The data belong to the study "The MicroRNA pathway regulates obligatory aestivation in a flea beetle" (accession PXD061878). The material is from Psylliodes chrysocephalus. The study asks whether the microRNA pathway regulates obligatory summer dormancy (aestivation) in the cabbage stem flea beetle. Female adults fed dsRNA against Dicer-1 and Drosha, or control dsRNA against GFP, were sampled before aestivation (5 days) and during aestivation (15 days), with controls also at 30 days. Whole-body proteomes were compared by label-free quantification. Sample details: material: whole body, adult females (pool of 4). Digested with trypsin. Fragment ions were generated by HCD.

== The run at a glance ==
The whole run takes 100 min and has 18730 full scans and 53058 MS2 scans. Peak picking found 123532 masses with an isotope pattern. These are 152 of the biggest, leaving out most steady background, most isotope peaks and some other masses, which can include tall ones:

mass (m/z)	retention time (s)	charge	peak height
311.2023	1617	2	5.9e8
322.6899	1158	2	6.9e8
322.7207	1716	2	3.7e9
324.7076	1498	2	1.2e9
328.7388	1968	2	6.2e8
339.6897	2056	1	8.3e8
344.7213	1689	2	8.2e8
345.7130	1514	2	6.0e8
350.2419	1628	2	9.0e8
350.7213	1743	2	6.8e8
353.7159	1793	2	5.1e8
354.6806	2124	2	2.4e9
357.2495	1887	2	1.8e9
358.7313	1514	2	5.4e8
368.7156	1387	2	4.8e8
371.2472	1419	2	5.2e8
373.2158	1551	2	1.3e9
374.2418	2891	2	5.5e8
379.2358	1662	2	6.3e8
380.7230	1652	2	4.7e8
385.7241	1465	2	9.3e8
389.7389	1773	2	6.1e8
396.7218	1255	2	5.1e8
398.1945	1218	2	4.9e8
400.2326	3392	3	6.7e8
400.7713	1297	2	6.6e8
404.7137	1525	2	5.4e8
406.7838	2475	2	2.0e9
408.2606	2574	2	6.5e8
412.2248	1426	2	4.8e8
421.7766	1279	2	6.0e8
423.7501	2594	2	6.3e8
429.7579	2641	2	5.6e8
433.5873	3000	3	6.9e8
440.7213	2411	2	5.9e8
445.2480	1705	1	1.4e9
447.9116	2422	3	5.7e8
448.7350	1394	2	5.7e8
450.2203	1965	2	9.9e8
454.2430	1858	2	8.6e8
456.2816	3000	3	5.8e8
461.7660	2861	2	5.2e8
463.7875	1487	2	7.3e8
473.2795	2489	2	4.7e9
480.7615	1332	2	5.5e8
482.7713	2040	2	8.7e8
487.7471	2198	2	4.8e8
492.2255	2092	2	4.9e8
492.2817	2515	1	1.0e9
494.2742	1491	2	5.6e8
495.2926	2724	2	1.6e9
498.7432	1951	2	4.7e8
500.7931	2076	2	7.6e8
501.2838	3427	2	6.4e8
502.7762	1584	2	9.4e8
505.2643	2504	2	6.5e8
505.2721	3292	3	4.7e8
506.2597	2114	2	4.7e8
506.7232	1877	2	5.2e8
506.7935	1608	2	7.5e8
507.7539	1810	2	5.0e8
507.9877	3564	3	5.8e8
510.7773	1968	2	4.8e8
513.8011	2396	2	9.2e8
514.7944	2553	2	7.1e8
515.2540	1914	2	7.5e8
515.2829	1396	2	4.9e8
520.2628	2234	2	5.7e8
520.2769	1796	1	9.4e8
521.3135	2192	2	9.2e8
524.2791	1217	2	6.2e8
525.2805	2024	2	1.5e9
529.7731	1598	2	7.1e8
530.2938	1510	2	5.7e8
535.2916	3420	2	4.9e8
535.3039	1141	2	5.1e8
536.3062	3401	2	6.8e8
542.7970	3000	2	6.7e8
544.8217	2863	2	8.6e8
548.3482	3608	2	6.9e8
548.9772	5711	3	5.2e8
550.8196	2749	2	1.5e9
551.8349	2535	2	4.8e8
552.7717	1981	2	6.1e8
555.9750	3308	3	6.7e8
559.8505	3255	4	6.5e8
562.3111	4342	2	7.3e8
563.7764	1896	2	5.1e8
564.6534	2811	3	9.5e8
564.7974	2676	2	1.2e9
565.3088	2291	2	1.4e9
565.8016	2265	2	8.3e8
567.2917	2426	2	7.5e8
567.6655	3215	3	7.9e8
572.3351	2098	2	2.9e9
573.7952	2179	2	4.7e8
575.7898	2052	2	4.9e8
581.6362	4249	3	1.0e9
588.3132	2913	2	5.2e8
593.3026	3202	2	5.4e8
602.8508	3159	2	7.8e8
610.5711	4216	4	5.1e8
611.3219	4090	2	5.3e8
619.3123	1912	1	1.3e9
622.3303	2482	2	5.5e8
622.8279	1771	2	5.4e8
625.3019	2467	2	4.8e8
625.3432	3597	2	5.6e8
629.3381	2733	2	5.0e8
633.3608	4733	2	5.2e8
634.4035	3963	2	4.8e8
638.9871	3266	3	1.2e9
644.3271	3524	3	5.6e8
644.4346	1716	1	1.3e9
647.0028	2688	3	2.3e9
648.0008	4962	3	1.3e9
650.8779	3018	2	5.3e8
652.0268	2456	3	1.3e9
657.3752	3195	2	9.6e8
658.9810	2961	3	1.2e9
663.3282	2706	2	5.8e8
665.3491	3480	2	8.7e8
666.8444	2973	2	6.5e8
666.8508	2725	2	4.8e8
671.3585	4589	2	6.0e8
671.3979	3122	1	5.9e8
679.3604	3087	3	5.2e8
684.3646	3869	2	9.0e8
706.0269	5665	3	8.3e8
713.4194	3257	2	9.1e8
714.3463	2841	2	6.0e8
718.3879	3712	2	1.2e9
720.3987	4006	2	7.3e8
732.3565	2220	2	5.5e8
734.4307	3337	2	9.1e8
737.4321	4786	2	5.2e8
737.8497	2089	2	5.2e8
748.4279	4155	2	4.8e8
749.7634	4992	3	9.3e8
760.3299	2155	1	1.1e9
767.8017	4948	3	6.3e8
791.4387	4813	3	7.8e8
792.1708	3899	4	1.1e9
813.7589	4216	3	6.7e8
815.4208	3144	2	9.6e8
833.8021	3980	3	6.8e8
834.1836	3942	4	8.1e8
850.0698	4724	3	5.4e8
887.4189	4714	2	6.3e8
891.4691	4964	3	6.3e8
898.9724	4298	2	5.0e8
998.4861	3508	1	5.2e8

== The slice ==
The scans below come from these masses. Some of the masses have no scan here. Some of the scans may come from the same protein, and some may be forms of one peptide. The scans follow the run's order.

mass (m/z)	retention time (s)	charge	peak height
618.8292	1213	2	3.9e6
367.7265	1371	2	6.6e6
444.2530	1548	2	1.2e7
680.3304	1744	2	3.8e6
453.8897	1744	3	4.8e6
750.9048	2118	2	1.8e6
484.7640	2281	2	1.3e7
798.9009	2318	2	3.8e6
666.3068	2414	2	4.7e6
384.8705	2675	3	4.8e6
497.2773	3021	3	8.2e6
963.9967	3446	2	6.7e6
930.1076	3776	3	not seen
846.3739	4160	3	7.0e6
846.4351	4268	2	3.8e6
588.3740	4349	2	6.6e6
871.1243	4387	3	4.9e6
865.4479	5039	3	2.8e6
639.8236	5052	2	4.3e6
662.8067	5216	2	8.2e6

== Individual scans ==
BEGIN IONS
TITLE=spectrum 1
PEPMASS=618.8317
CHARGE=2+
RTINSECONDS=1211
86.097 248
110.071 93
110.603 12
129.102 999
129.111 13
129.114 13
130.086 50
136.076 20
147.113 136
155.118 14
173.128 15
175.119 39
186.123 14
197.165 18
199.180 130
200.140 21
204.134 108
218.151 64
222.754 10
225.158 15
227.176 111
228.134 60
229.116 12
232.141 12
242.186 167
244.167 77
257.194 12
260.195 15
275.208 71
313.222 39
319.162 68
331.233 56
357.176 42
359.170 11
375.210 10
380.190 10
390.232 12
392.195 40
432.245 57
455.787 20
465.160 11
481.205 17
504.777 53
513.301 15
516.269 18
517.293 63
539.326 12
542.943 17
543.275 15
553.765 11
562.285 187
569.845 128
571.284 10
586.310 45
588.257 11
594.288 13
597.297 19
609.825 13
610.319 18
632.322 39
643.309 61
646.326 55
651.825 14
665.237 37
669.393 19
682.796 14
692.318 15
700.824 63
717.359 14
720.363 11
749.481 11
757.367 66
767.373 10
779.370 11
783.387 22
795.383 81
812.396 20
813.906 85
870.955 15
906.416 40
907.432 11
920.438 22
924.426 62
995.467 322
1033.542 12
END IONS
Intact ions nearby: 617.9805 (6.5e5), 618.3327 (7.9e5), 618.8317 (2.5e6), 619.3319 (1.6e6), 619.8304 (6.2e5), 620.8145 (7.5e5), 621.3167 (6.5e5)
Fragment matches:
y1+ 147.113
y2+ 218.151
y3+ 331.233
y5+ 517.293
y6+ 632.322
y7+ 795.383
y8+ 924.426
y9+ 995.467
y10++ 562.285
b2+ 242.186
b3+ 313.222
b6+ 720.363
b8+ 906.416
y1-H2O+ 129.102
y1-NH3+ 130.086
y2-H2O+ 200.140
y10-NH3++ 553.765
b2-NH3+ 225.158
p-H2O++ 609.825
p-NH3++ 610.319
internal YDAD 465.160
imm L/I 86.097
imm Y 136.076
Peptide matches:
1. LKAEYDADIAK (90%)

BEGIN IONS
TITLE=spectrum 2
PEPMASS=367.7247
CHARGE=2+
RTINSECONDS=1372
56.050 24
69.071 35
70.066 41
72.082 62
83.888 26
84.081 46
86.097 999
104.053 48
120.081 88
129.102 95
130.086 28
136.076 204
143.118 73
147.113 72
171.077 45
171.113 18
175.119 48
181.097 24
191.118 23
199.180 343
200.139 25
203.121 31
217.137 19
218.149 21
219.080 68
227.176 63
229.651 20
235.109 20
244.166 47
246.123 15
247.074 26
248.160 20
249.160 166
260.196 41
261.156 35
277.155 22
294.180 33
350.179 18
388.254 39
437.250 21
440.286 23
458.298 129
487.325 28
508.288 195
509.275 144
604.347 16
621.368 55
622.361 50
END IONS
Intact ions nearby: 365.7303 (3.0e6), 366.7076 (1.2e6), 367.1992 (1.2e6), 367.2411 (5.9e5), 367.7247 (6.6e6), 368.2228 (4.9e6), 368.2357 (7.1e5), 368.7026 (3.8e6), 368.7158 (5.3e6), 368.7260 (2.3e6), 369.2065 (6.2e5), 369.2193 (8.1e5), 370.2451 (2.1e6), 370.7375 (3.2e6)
Fragment matches:
y1+ 147.113
y2+ 261.156
y6+ 604.347
y1-H2O+ 129.102
y1-NH3+ 130.086
imm K-NH3 84.081
Peptide matches:
1. KGGKTNK at M+2 (30%)
2. KNKTGGK at M+2 (20%)

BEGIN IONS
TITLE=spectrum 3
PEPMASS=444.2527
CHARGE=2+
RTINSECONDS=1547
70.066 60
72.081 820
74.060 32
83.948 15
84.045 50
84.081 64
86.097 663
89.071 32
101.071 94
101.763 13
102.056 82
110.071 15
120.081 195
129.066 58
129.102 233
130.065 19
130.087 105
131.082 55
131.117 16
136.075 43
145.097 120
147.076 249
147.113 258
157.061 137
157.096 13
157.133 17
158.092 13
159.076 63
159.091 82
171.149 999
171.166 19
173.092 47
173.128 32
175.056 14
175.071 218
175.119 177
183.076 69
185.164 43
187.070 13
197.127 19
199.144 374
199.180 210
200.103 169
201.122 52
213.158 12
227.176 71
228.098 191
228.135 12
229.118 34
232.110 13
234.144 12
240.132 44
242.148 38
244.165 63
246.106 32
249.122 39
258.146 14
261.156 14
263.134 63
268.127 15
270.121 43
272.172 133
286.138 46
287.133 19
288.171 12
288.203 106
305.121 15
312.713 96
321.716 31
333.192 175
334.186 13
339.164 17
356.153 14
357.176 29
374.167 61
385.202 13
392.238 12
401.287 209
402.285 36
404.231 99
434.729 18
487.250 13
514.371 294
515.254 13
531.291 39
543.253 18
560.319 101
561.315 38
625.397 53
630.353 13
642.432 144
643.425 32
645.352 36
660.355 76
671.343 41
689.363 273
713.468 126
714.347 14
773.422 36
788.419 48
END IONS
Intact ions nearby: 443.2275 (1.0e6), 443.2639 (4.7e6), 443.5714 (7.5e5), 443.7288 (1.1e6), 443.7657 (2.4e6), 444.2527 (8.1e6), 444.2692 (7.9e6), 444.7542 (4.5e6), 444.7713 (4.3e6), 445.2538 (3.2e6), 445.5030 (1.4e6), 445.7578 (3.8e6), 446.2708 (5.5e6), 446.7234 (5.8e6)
Fragment matches:
y1+ 147.113
y2+ 333.192
y3+ 404.231
y5+ 560.319
y6+ 689.363
b2+ 199.144
y1-H2O+ 129.102
y1-NH3+ 130.087
a2+ 171.149
internal GVA 228.135
internal VEG-H2O 268.127
internal VEG 286.138
internal EGVA 357.176
imm V 72.081
imm E-H2O 84.045
imm K-NH3 84.081
imm E 102.056
imm W 159.091
Peptide matches:
1. VVEGVAWK (98%)

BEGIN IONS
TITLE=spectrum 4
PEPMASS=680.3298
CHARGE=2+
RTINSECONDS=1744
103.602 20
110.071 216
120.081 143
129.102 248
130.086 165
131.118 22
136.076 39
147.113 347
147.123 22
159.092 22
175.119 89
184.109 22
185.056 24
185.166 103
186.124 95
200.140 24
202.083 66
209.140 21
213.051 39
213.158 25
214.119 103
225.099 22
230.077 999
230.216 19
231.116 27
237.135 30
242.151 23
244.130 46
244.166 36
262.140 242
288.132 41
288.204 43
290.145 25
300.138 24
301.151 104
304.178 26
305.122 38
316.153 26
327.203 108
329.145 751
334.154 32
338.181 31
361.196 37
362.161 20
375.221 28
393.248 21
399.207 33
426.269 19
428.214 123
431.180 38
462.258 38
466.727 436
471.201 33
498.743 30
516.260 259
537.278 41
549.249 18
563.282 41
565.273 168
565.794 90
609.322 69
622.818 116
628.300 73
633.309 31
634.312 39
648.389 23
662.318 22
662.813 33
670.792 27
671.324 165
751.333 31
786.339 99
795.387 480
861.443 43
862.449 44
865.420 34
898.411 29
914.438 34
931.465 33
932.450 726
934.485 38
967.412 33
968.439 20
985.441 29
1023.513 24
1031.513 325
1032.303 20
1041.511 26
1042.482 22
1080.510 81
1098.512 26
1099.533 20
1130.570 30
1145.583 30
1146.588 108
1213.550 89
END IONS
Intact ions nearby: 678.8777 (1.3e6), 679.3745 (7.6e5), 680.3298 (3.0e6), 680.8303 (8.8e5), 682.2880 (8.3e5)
Fragment matches:
y1+ 147.113
y2+ 262.140
y3+ 375.221
y4+ 462.258
y5+ 609.322
y7+ 795.387
y8+ 932.450
y8++ 466.727
y9+ 1031.513
y9++ 516.260
y10+ 1130.570
y10++ 565.794
y11++ 622.818
b2+ 230.077
b3+ 329.145
b4+ 428.214
b5+ 565.273
b7+ 751.333
b8+ 898.411
b9+ 985.441
b10+ 1098.512
b11+ 1213.550
y1-H2O+ 129.102
y1-NH3+ 130.086
y2-H2O+ 244.130
y8-H2O+ 914.438
b2-NH3+ 213.051
b9-H2O+ 967.412
b10-H2O+ 1080.510
a2+ 202.083
a3+ 301.151
a5+ 537.278
p-H2O++ 671.324
internal NV-CO 186.124
internal VH-CO 209.140
internal NV 214.119
internal VH 237.135
internal HGEF 471.201
imm H 110.071
imm F 120.081
Peptide matches:
1. DNVVHGEFSLDK (99%)

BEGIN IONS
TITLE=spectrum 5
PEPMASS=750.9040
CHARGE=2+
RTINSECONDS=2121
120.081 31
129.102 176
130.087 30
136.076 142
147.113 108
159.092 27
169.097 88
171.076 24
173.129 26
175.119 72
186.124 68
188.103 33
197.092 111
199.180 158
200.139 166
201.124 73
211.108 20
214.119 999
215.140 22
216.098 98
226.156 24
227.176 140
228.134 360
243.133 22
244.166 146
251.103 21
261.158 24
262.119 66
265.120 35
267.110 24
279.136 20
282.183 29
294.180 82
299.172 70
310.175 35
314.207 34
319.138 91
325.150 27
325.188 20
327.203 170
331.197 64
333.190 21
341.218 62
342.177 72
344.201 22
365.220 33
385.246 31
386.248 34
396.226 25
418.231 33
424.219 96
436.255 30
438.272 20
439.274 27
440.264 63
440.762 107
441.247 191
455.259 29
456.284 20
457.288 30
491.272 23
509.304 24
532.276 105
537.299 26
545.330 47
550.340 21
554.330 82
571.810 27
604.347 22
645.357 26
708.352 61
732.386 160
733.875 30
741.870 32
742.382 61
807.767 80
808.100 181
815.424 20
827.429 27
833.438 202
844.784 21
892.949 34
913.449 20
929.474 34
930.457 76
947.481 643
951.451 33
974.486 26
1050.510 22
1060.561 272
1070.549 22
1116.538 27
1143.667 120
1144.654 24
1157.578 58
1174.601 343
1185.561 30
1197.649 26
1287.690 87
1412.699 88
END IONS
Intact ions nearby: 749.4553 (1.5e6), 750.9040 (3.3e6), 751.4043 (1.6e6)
Fragment matches:
y1+ 147.113
y2+ 244.166
y3+ 331.197
y4+ 418.231
y5+ 532.276
y6+ 645.357
y7+ 732.386
y8+ 833.438
y9+ 947.481
y10+ 1060.561
y11+ 1174.601
y12+ 1287.690
b2+ 214.119
b3+ 327.203
b4+ 441.247
b5+ 554.330
y1-H2O+ 129.102
y1-NH3+ 130.087
y2-H2O+ 226.156
y8-H2O+ 815.424
y9-H2O+ 929.474
y9-NH3+ 930.457
y11-NH3+ 1157.578
b2-NH3+ 197.092
b3-NH3+ 310.175
b4-NH3+ 424.219
b5-NH3+ 537.299
a2+ 186.124
p-NH3++ 742.382
internal SL-CO 173.129
internal NT-CO 188.103
internal NI-CO 200.139
internal SL 201.124
internal NT 216.098
internal NI 228.134
internal INI 341.218
internal NIN 342.177
internal NINI 455.259
Peptide matches:
1. VNININTSLNSSPK (99%)

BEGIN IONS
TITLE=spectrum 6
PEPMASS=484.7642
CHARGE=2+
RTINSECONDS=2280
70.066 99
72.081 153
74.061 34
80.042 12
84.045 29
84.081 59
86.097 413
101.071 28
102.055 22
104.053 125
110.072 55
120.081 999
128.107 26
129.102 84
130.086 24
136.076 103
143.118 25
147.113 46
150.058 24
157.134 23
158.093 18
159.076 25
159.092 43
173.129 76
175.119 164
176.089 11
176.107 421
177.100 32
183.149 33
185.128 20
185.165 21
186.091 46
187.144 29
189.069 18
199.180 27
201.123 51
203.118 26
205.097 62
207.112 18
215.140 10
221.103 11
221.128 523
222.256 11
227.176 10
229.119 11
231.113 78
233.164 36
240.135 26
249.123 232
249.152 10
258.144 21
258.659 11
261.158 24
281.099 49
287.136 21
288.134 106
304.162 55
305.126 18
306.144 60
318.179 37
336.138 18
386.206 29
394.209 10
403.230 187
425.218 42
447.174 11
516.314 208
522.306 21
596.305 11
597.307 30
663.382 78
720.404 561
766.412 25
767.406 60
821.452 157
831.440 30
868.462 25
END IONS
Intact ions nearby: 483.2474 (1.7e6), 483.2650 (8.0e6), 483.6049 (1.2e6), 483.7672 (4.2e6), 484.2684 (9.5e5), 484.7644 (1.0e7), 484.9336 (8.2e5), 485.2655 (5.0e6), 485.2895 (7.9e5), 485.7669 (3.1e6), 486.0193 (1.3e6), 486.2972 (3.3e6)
Fragment matches: no ion series assigned
Peptide matches: unidentified

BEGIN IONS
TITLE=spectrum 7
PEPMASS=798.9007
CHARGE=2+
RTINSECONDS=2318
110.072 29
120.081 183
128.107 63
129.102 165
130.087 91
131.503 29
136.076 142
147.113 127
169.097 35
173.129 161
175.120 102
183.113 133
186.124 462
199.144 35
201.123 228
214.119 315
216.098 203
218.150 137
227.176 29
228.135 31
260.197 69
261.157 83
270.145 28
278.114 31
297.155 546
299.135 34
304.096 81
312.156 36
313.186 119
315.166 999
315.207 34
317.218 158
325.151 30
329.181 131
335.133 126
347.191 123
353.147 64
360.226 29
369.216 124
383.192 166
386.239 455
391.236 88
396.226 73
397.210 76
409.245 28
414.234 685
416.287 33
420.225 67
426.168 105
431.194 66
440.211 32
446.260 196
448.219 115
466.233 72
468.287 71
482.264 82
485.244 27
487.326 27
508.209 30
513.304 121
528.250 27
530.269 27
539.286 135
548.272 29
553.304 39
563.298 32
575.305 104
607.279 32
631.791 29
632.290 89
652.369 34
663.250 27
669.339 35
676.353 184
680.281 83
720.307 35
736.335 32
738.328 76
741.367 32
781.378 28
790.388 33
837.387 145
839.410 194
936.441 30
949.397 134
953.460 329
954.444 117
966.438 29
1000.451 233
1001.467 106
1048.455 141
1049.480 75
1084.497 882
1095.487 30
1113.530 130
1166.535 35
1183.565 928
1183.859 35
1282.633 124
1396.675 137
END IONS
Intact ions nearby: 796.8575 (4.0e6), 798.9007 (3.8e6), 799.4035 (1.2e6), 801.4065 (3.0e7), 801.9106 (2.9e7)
Fragment matches:
y1+ 147.113
y2+ 218.150
y3+ 347.191
y4+ 446.260
y5+ 575.305
y6+ 676.353
y7+ 839.410
y8+ 953.460
y9+ 1084.497
y10+ 1183.565
y11+ 1282.633
y12+ 1396.675
b2+ 201.123
b3+ 315.166
b4+ 414.234
b5+ 513.304
y1-H2O+ 129.102
y1-NH3+ 130.087
y3-H2O+ 329.181
y10-NH3+ 1166.535
b2-H2O+ 183.113
b3-H2O+ 297.155
b4-H2O+ 396.226
b4-NH3+ 397.210
a2+ 173.129
a4+ 386.239
p-NH3++ 790.388
internal NV-CO 186.124
internal VV 199.144
internal NV 214.119
internal TN 216.098
internal NY 278.114
internal NVV 313.186
imm Y 136.076
Peptide matches:
1. VTNVVMNYTEVEAK (99%)

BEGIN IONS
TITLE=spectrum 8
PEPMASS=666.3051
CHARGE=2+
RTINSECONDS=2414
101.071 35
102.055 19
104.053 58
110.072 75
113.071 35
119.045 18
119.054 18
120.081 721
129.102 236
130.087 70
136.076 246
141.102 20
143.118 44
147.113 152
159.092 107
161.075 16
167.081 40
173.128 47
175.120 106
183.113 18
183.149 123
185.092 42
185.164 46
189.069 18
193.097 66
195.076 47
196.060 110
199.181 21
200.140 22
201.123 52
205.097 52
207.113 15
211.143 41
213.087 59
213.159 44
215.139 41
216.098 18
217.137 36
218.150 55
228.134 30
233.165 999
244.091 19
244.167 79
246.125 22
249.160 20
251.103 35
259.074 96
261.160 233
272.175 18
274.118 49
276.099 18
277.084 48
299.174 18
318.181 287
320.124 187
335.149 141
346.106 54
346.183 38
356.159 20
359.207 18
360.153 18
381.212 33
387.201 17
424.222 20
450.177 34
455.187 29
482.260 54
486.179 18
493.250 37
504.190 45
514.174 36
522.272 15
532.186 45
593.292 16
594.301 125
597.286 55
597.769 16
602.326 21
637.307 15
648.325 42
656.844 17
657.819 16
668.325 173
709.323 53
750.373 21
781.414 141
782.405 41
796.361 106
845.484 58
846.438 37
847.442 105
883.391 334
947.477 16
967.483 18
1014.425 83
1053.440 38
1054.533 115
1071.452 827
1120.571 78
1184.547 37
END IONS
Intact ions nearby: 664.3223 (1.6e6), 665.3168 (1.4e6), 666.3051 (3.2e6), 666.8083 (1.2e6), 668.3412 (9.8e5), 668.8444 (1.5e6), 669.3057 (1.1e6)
Fragment matches:
y1+ 175.120
y3+ 346.183
y4+ 493.250
y5+ 594.301
y6+ 709.323
y7+ 796.361
y8+ 883.391
y9+ 1014.425
y10+ 1071.452
y11+ 1184.547
b2+ 261.160
b3+ 318.181
y10-H2O+ 1053.440
a2+ 233.165
internal GM-CO 161.075
internal GM 189.069
internal FG 205.097
internal GMS 276.099
imm M 104.053
imm F 120.081
Peptide matches:
1. FIGMSSDTFGNR (99%)

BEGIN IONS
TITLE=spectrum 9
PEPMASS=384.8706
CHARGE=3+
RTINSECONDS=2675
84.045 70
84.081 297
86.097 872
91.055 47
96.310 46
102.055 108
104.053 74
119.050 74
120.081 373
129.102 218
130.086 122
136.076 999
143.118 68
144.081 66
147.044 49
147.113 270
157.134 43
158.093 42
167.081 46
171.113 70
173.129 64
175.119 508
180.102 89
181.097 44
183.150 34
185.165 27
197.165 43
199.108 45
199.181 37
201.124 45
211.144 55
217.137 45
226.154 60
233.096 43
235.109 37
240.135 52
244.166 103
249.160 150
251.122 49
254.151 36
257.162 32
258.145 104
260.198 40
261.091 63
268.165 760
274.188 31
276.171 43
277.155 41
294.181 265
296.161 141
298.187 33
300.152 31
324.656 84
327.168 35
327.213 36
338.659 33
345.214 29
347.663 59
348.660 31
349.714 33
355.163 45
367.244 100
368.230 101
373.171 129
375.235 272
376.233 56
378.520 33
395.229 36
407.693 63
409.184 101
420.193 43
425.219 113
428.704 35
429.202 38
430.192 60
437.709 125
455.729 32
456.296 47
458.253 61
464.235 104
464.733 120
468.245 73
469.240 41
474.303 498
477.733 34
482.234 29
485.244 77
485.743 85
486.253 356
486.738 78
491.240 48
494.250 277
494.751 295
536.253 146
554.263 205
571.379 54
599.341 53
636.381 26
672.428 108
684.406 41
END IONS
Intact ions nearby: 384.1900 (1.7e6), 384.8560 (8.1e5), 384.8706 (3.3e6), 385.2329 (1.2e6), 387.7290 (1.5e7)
Fragment matches:
y1+ 147.113
y2+ 294.181
y3+ 425.219
y4+ 554.263
b2+ 258.145
b3+ 373.171
b4+ 486.253
b5+ 599.341
y1-H2O+ 129.102
y1-NH3+ 130.086
y2-H2O+ 276.171
y2-NH3+ 277.155
y4-H2O+ 536.253
b2-H2O+ 240.135
b3-H2O+ 355.163
b4-H2O+ 468.245
imm E-H2O 84.045
imm K-NH3 84.081
imm L/I 86.097
imm E 102.055
imm M 104.053
imm F 120.081
Peptide matches:
1. KEDLLEMFK (99%)

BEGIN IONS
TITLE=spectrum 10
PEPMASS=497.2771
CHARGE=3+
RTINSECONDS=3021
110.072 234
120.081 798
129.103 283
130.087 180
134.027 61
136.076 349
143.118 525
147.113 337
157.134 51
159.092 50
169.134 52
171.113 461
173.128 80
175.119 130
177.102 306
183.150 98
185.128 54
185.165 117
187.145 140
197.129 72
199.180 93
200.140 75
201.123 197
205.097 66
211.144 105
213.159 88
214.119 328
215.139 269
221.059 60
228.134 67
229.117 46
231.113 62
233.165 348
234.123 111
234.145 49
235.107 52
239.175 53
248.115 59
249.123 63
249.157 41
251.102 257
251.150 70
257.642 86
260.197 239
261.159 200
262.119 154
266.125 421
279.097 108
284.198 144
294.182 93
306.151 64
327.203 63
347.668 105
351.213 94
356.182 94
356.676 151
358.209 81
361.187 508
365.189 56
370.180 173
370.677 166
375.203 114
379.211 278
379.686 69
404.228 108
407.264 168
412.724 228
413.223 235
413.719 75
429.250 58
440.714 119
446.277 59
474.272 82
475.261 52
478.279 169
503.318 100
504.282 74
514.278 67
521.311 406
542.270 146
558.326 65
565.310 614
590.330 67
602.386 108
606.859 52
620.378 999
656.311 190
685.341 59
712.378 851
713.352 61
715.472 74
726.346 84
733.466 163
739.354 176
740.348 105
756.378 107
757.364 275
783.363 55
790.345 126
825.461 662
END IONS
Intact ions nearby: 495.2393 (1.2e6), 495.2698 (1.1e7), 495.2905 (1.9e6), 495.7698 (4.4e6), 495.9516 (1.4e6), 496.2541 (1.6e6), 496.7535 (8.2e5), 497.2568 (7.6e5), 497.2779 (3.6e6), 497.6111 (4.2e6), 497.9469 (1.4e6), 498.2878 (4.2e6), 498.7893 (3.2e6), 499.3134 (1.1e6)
Fragment matches:
y1+ 147.113
y2+ 260.197
y3+ 407.264
y4+ 521.311
y4++ 261.159
y5+ 620.378
y6+ 733.466
b3+ 266.125
b4+ 379.211
b5+ 542.270
b6+ 656.311
b7+ 757.364
y1-H2O+ 129.103
y1-NH3+ 130.087
y4-NH3+ 504.282
b3-H2O+ 248.115
b7-H2O+ 739.354
b7-NH3+ 740.348
b7-H2O++ 370.180
b7-NH3++ 370.677
a4+ 351.213
a5+ 514.278
internal LVN 327.203
internal VNF 361.187
internal NFI 375.203
internal LVNF 474.272
imm H 110.072
imm F 120.081
imm Y 136.076
Peptide matches:
1. GAHIYNTLVNFIK (99%)

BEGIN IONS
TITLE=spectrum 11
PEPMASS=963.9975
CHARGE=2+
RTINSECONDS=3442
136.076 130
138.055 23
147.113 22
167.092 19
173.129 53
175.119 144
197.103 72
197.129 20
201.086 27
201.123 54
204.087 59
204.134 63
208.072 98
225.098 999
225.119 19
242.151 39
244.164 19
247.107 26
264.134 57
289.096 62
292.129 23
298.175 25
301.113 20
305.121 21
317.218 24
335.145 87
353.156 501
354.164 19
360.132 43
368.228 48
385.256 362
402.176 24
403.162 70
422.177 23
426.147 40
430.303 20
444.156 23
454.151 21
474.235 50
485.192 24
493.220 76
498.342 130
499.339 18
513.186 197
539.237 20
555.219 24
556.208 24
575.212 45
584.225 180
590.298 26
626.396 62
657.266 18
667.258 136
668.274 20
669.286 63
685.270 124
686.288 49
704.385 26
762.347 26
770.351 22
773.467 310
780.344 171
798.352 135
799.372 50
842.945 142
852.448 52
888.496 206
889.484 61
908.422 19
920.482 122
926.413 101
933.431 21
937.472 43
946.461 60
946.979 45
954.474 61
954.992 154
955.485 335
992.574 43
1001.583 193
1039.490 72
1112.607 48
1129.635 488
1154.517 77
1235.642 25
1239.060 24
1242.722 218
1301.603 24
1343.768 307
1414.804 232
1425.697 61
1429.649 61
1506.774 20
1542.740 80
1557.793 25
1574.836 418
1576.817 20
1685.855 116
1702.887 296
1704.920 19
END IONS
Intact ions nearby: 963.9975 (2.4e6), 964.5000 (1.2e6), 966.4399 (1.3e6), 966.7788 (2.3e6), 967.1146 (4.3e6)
Fragment matches:
y1+ 175.119
y3+ 385.256
y4+ 498.342
y5+ 626.396
y6+ 773.467
y7+ 888.496
y8+ 1001.583
y9+ 1129.635
y10+ 1242.722
y11+ 1343.768
y12+ 1414.804
y13+ 1574.836
y14+ 1702.887
y15++ 920.482
b2+ 225.098
b3+ 353.156
b4+ 513.186
b5+ 584.225
b6+ 685.270
b7+ 798.352
b8+ 926.413
b9+ 1039.490
b10+ 1154.517
b11+ 1301.603
b12+ 1429.649
b13+ 1542.740
y3-NH3+ 368.228
y9-NH3+ 1112.607
y13-NH3+ 1557.793
y14-NH3+ 1685.855
y14-H2O++ 842.945
b3-H2O+ 335.145
b6-H2O+ 667.258
b7-H2O+ 780.344
a2+ 197.103
a4+ 485.192
p-H2O++ 954.992
p-NH3++ 955.485
internal IQ 242.151
internal QC(+57.02) 289.096
internal QC(+57.02)A 360.132
Peptide matches:
1. SHQC(+57.02)ATIQLDFQLPIR (99%)

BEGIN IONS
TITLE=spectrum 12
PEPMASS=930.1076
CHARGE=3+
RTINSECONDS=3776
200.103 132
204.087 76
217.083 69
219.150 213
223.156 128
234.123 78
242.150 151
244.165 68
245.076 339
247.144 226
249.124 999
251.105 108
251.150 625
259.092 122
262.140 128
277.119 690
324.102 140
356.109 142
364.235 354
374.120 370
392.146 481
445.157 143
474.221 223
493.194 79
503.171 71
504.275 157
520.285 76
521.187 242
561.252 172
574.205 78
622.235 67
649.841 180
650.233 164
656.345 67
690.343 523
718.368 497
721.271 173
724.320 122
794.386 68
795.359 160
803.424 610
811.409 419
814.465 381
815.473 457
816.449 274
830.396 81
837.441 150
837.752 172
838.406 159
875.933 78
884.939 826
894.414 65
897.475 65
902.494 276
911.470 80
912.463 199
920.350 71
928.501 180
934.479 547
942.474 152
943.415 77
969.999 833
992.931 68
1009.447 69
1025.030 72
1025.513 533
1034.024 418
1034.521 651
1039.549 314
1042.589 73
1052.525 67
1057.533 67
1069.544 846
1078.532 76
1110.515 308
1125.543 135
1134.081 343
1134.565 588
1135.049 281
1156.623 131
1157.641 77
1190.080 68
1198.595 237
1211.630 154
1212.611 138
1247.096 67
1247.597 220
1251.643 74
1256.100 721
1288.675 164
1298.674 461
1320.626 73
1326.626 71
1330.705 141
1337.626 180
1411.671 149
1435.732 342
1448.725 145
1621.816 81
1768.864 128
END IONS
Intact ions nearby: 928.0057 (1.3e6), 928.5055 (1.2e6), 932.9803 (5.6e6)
Fragment matches:
y4+ 504.275
y6+ 690.343
y7+ 803.424
y8+ 902.494
y9+ 1039.549
y9++ 520.285
y11+ 1211.630
y12+ 1298.674
y12++ 649.841
y13+ 1435.732
y13++ 718.368
y14+ 1621.816
y14++ 811.409
y15+ 1768.864
y15++ 884.939
y16++ 934.479
y17++ 969.999
y18++ 1034.024
y19++ 1069.544
y20++ 1134.081
y21++ 1198.595
y22++ 1256.100
y23++ 1320.626
b2+ 277.119
b3+ 392.146
b4+ 521.187
b5+ 650.233
b6+ 721.271
b8+ 920.350
b16++ 943.415
b17++ 992.931
y15-H2O++ 875.933
y18-H2O++ 1025.030
y18-NH3++ 1025.513
y20-NH3++ 1125.543
y21-NH3++ 1190.080
y22-H2O++ 1247.096
y22-NH3++ 1247.597
b4-H2O+ 503.171
a2+ 249.124
a4+ 493.194
a5+ 622.235
internal AQ 200.103
internal ES 217.083
internal VF-CO 219.150
internal ED 245.076
internal VF 247.144
internal EE 259.092
internal EDE-H2O 356.109
internal EDE 374.120
internal DEEA 445.157
y18++ iso1 1034.521
Peptide matches:
1. FEDEEAQAVFWHSTAHVLGESLER at M+1 (99%)

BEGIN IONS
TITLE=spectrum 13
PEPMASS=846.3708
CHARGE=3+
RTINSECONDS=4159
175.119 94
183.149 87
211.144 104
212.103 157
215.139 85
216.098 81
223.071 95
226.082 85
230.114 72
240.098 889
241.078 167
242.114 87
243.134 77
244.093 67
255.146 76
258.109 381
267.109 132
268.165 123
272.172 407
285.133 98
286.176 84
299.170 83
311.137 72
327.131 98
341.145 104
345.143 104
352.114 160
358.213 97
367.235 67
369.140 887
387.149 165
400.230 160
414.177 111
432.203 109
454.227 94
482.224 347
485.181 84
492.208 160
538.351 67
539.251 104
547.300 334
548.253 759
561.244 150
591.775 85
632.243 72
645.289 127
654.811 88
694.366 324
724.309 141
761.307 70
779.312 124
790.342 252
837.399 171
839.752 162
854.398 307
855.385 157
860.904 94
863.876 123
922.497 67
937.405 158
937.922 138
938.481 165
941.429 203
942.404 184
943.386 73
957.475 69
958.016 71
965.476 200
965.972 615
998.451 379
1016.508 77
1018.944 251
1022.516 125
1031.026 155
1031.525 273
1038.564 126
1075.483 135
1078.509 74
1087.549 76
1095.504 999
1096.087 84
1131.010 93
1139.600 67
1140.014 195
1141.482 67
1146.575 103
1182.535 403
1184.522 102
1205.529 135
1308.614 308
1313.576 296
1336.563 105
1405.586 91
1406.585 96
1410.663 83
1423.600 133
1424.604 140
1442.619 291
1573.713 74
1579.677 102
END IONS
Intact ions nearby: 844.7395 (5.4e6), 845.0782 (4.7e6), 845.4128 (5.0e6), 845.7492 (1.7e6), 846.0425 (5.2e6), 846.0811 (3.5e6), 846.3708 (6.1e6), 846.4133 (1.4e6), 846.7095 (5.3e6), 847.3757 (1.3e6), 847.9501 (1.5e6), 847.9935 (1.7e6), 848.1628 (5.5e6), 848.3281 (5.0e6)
Fragment matches:
y1+ 175.119
y2+ 272.172
y3+ 400.230
y4+ 547.300
y5+ 694.366
y6+ 854.398
y7+ 941.429
y8+ 998.451
y9+ 1095.504
y9++ 548.253
y10+ 1182.535
y10++ 591.775
y11+ 1313.576
y12+ 1442.619
y13+ 1579.677
y13++ 790.342
y14++ 863.876
y15++ 937.405
y16++ 1018.944
y17++ 1075.483
y18++ 1140.014
b2+ 258.109
b3+ 387.149
y2-NH3+ 255.146
y9-H2O++ 539.251
y18-H2O++ 1131.010
b2-H2O+ 240.098
b2-NH3+ 241.078
b3-H2O+ 369.140
b4-H2O+ 482.224
b5-H2O+ 645.289
b9-H2O+ 1205.529
b10-H2O+ 1336.563
b11-H2O+ 1423.600
a2+ 230.114
internal EL-CO 215.139
internal SPG 242.114
internal EL 243.134
internal HE 267.109
internal FH 285.133
internal YF 311.137
internal FHE 414.177
internal FFH 432.203
internal HEMS 485.181
internal FFHE 561.244
b11-H2O+ iso1 1424.604
Peptide matches:
1. EQELYFFHEMSPGSC(+57.02)FFQPR at M+1 (99%)

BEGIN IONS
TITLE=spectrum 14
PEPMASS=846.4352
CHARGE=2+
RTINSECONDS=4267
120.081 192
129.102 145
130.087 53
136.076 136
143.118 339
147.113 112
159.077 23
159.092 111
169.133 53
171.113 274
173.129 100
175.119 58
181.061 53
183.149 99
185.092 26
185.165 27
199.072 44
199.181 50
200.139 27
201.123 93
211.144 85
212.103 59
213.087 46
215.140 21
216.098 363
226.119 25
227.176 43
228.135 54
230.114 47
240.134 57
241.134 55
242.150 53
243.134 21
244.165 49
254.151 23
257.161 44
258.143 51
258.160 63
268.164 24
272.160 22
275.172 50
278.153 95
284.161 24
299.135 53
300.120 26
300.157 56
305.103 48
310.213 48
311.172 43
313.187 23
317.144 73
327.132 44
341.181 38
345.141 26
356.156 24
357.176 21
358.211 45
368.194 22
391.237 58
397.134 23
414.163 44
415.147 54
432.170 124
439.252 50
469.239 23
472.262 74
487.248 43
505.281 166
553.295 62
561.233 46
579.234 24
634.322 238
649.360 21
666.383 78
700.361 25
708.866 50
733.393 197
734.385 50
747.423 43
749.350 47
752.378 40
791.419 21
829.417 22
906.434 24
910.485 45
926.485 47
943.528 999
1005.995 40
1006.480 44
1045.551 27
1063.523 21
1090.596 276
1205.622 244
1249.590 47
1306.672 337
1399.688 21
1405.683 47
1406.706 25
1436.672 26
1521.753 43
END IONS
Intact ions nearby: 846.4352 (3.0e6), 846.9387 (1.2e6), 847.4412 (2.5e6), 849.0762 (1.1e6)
Fragment matches:
y1+ 147.113
y2+ 278.153
y3+ 391.237
y4+ 505.281
y5+ 634.322
y6+ 733.393
y8+ 943.528
y9+ 1090.596
y10+ 1205.622
y11+ 1306.672
y13+ 1521.753
b2+ 171.113
b3+ 258.143
b5+ 487.248
b7+ 749.350
y1-H2O+ 129.102
y1-NH3+ 130.087
y12-H2O++ 708.866
y13-H2O++ 752.378
b3-H2O+ 240.134
b4-H2O+ 368.194
b5-H2O+ 469.239
a2+ 143.118
internal IS-CO 173.129
internal PI-CO 183.149
internal NL-CO 200.139
internal IS 201.123
internal PI 211.144
internal QT-H2O 212.103
internal SQ 216.098
internal NL 228.135
internal QT 230.114
internal SQT-H2O 299.135
internal PIV 310.213
internal SQT 317.144
internal QTD-H2O 327.132
internal QTD 345.141
internal ENL 357.176
internal FPI 358.211
internal SQTD 432.170
internal PIVE 439.252
internal PIVEN 553.295
internal PIVENL 666.383
imm F 120.081
Peptide matches:
1. GISQTDFPIVENLMK (99%)

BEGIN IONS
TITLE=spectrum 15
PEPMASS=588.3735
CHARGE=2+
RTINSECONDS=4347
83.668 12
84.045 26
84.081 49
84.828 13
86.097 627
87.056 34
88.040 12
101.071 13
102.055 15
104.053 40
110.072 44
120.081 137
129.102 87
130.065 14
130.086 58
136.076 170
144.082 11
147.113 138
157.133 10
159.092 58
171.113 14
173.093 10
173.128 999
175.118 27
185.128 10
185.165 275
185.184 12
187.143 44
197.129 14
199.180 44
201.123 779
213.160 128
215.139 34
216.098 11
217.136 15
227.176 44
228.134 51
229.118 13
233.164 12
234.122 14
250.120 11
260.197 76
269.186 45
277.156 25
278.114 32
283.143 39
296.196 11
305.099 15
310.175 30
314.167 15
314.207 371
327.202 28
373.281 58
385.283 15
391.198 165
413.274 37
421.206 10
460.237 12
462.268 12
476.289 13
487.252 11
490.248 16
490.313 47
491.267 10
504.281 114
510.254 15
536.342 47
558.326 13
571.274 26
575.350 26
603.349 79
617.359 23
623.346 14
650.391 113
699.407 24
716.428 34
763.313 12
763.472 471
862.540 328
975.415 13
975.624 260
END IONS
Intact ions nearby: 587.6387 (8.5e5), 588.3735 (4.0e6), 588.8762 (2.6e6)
Fragment matches:
y1+ 147.113
y2+ 260.197
y3+ 373.281
y4+ 536.342
y5+ 650.391
y6+ 763.472
y7+ 862.540
y8+ 975.624
b2+ 201.123
b3+ 314.207
b4+ 413.274
y1-H2O+ 129.102
y1-NH3+ 130.086
b3-H2O+ 296.196
a2+ 173.128
a4+ 385.283
internal LV-CO 185.165
internal LL-CO 199.180
internal LV 213.160
internal LL 227.176
internal LN 228.134
internal NY-CO 250.120
internal YL 277.156
internal NY 278.114
internal VLN 327.202
internal LNY 391.198
internal LNYL 504.281
imm K-NH3 84.081
imm L/I 86.097
imm N 87.056
imm Y 136.076
Peptide matches:
1. SLLVLNYLIK (99%)

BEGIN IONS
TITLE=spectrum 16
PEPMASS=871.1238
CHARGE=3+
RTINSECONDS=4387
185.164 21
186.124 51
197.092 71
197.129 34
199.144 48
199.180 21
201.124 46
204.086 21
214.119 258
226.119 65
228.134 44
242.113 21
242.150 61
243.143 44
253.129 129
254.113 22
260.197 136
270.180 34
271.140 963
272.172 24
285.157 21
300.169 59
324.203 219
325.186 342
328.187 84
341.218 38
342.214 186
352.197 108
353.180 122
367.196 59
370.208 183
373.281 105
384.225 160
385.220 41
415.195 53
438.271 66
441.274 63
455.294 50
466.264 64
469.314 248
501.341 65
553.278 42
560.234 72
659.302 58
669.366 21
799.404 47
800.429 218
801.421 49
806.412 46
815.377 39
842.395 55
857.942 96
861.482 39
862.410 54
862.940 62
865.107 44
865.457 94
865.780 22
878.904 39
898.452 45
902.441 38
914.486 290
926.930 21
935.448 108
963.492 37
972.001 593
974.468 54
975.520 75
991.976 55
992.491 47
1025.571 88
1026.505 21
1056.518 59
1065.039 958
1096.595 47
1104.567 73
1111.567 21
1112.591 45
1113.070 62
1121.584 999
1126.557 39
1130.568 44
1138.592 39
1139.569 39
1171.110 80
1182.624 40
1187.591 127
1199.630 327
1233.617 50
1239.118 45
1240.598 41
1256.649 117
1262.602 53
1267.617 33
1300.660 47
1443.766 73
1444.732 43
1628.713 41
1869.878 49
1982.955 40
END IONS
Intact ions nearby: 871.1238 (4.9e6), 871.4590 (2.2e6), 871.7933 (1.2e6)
Fragment matches:
y2+ 260.197
y3+ 373.281
y4+ 501.341
y7+ 861.482
y8+ 975.520
y9+ 1104.567
y10+ 1233.617
y12+ 1443.766
y13++ 800.429
y14++ 857.942
y15++ 914.486
y16++ 972.001
y17++ 1065.039
y18++ 1121.584
y19++ 1171.110
y20++ 1199.630
y21++ 1256.649
b2+ 214.119
b3+ 271.140
b4+ 370.208
b6+ 669.366
y16-NH3++ 963.492
y17-NH3++ 1056.518
y18-H2O++ 1112.591
y18-NH3++ 1113.070
b2-NH3+ 197.092
b3-H2O+ 253.129
b3-NH3+ 254.113
b4-H2O+ 352.197
b4-NH3+ 353.180
b5-NH3+ 466.264
a2+ 186.124
a3+ 243.143
a4+ 342.214
p-H2O+++ 865.107
p-NH3+++ 865.457
internal SL 201.124
internal LQ 242.150
internal GVL 270.180
internal LW 300.169
internal NGVL 384.225
internal LDR 385.220
internal LWD 415.195
Peptide matches:
1. VNGVLWDLDRPLEENC(+57.02)SLQLLK (99%)

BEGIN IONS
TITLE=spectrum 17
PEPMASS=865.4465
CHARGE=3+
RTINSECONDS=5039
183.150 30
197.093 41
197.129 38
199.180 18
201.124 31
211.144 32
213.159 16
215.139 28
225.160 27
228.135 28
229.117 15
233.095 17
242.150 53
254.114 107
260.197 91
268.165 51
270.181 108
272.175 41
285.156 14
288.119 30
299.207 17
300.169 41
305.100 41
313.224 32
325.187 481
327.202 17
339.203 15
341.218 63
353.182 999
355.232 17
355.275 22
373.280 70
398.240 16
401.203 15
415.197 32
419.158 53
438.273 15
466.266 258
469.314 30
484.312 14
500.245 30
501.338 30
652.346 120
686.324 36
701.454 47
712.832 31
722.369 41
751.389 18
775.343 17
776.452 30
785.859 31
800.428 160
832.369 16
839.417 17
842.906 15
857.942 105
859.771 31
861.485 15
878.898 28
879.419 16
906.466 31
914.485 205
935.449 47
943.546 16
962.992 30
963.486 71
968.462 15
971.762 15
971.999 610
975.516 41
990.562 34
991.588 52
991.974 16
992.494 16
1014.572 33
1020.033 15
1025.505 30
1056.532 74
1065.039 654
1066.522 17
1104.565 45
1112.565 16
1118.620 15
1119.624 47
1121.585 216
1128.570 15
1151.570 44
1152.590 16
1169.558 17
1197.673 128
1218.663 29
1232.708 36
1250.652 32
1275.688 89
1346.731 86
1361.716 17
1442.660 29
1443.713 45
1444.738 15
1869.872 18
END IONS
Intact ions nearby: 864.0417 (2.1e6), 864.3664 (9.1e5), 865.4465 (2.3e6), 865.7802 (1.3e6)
Against scan 16, the neutral mass is about 17.03 Da lighter. The peaks in common include scan 16's y8+, y9+, y13++, y14++, y15++, y16++, y17++ and y18++. Shifted by that mass: scan 16's b2+ to 197.093, b3+ to 254.114, b4+ to 353.182, b6+ to 652.346.
Fragment matches:
y2+ 260.197
y3+ 373.280
y4+ 501.338
y6+ 701.454
y7+ 861.485
y8+ 975.516
y9+ 1104.565
y12++ 722.369
y13++ 800.428
y14++ 857.942
y15++ 914.485
y16++ 971.999
y17++ 1065.039
y18++ 1121.585
b2+ 197.093
b3+ 254.114
b4+ 353.182
b5+ 466.266
b6+ 652.346
b10+ 1151.570
b12+ 1361.716
y4-NH3+ 484.312
y16-H2O++ 962.992
y16-NH3++ 963.486
y17-NH3++ 1056.532
y18-H2O++ 1112.565
a4+ 325.187
a5+ 438.273
p-NH3+++ 859.771
internal PL-CO 183.150
internal SL 201.124
internal PL 211.144
internal VL 213.159
internal DL 229.117
internal LQ 242.150
internal GVL 270.181
internal LW-CO 272.175
internal LW 300.169
internal LQL 355.232
internal LWD 415.197
internal DLDR 500.245
Peptide matches:
1. VN(-17.03)GVLWDLDRPLEENC(+57.02)SLQLLK (75%)

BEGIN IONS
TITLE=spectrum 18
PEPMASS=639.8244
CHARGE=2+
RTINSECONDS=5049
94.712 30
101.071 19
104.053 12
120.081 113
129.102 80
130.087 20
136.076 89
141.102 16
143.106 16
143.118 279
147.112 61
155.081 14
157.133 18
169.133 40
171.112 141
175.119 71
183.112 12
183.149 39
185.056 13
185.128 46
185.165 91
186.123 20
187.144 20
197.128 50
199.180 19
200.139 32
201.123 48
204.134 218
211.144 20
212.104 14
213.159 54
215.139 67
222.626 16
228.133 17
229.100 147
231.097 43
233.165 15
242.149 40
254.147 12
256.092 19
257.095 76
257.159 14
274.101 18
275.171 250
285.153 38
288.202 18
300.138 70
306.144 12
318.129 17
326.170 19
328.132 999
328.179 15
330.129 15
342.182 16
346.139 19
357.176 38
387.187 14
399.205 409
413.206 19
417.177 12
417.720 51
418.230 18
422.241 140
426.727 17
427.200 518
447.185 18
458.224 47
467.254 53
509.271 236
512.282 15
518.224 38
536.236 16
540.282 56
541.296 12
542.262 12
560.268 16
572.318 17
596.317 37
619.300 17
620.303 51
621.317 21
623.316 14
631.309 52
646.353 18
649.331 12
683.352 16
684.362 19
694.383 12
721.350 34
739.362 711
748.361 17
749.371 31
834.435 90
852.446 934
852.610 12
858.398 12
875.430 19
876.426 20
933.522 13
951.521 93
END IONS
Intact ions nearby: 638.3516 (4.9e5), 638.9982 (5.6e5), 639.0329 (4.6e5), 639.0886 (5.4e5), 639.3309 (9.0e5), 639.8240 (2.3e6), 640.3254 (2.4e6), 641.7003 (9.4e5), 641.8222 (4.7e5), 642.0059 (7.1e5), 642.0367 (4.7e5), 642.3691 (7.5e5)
Fragment matches:
y1+ 147.112
y2+ 204.134
y3+ 275.171
y4+ 422.241
y5+ 509.271
y7+ 739.362
y8+ 852.446
y8++ 426.727
y9+ 951.521
b2+ 257.095
b3+ 328.132
b4+ 427.200
b5+ 540.282
y1-H2O+ 129.102
y1-NH3+ 130.087
y2-H2O+ 186.123
y3-H2O+ 257.159
y6-H2O+ 620.303
y7-H2O+ 721.350
y8-H2O+ 834.435
y8-H2O++ 417.720
y9-H2O++ 467.254
b6-H2O+ 623.316
a2+ 229.100
a3+ 300.138
a4+ 399.205
p-NH3++ 631.309
internal AV-CO 143.118
internal IA-CO 157.133
internal AV 171.112
internal IA 185.128
internal VL-CO 185.165
internal LT-CO 187.144
internal LT-H2O 197.128
internal VL 213.159
internal LT 215.139
internal TE 231.097
internal SFA 306.144
internal TES 318.129
imm F 120.081
Peptide matches:
1. C(+39.99)IAVLTESFAGK (75%)

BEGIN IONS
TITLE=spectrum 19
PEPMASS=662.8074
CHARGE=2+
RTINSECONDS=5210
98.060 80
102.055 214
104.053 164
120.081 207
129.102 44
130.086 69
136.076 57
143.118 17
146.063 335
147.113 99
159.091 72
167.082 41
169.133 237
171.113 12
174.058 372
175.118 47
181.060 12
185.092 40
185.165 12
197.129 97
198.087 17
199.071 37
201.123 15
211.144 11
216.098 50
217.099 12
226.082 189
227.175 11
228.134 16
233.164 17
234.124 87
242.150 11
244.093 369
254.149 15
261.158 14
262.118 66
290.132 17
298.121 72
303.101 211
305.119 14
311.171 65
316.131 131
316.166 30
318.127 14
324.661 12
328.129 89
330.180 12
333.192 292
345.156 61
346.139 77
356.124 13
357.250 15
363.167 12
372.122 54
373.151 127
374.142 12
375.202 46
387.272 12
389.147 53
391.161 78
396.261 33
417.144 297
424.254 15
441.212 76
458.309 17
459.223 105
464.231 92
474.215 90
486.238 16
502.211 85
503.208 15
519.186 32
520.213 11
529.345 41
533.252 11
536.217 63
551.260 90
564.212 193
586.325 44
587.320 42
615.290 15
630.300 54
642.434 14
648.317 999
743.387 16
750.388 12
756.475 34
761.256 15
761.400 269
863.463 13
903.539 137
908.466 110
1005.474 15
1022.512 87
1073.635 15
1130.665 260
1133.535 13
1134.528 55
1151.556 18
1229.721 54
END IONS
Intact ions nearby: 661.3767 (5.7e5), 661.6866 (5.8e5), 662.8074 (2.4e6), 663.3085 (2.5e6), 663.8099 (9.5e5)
Fragment matches:
y1+ 147.113
y2+ 333.192
y3+ 464.231
y4+ 551.260
y5+ 648.317
y5++ 324.661
y6+ 761.400
y7+ 908.466
y8+ 1022.512
y9+ 1151.556
b1+ 174.058
b2+ 303.101
b3+ 417.144
b4+ 564.212
y1-H2O+ 129.102
y1-NH3+ 130.086
y2-NH3+ 316.166
y4-H2O+ 533.252
y5-H2O+ 630.300
y6-H2O+ 743.387
y9-H2O+ 1133.535
y9-NH3+ 1134.528
a1+ 146.063
a3+ 389.147
a4+ 536.217
internal PS-H2O 167.082
internal PS 185.092
internal LP 211.144
internal EN-CO 216.098
internal EN-H2O 226.082
internal FL-CO 233.164
internal NF-CO 234.124
internal EN 244.093
internal FL 261.158
internal NF 262.118
internal MW-CO 290.132
internal PSM-H2O 298.121
internal PSM 316.131
internal MW 318.127
internal ENF-H2O 373.151
internal NFL 375.202
internal ENF 391.161
internal PSMW 502.211
imm E 102.055
imm M 104.053
imm F 120.081
imm W 159.091
Peptide matches:
1. (+42.01)-MENFLPSMWK (99%)

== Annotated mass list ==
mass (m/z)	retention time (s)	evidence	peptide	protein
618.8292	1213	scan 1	LKAEYDADIAK	threonine--tRNA ligase (A0A9P0CRA3)
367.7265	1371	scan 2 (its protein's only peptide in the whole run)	KGGKTNK at M+2 (only a guess)	Uncharacterized protein (A0A9P0CIQ0), if the peptide is right (rests on one peptide)
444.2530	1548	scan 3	VVEGVAWK	threonine--tRNA ligase (A0A9P0CRA3)
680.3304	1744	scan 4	DNVVHGEFSLDK	threonine--tRNA ligase (A0A9P0CRA3)
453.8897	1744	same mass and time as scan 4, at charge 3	DNVVHGEFSLDK	threonine--tRNA ligase (A0A9P0CRA3)
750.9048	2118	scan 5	VNININTSLNSSPK	ENTH domain-containing protein (A0A9P0CNY9)
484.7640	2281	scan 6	no label	-
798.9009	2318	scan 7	VTNVVMNYTEVEAK	ENTH domain-containing protein (A0A9P0CNY9)
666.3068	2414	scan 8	FIGMSSDTFGNR	ENTH domain-containing protein (A0A9P0CNY9)
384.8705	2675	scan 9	KEDLLEMFK	threonine--tRNA ligase (A0A9P0CRA3)
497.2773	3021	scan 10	GAHIYNTLVNFIK	threonine--tRNA ligase (A0A9P0CRA3)
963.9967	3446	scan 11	SHQC(+57.02)ATIQLDFQLPIR	threonine--tRNA ligase (A0A9P0CRA3)
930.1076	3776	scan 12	FEDEEAQAVFWHSTAHVLGESLER at M+1	threonine--tRNA ligase (A0A9P0CRA3)
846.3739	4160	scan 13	EQELYFFHEMSPGSC(+57.02)FFQPR at M+1	threonine--tRNA ligase (A0A9P0CRA3)
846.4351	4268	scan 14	GISQTDFPIVENLMK	threonine--tRNA ligase (A0A9P0CRA3)
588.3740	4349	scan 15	SLLVLNYLIK	ENTH domain-containing protein (A0A9P0CNY9)
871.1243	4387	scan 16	VNGVLWDLDRPLEENC(+57.02)SLQLLK	threonine--tRNA ligase (A0A9P0CRA3)
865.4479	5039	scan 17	VN(-17.03)GVLWDLDRPLEENC(+57.02)SLQLLK (uncertain)	threonine--tRNA ligase (A0A9P0CRA3), if the peptide is right
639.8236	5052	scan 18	C(+39.99)IAVLTESFAGK (uncertain)	threonine--tRNA ligase (A0A9P0CRA3), if the peptide is right
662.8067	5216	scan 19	(+42.01)-MENFLPSMWK	ENTH domain-containing protein (A0A9P0CNY9)

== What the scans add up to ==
- Scans 1, 3, 4, 9, 10, 11, 12, 13, 14 and 16: 10 peptides of threonine--tRNA ligase (PSYICH_LOCUS6864, A0A9P0CRA3). These scans cover residues 53-63, 78-85, 108-153, 179-193, 209-217, 315-347, 541-556 and 677-688 of its 707 residues. Scans 17 and 18 may belong here too.
- Scans 5, 7, 8, 15 and 19: 5 peptides of ENTH domain-containing protein (PSYICH_LOCUS4101, A0A9P0CNY9). These scans cover residues 1-10, 18-31, 86-95, 163-174 and 258-271 of its 573 residues.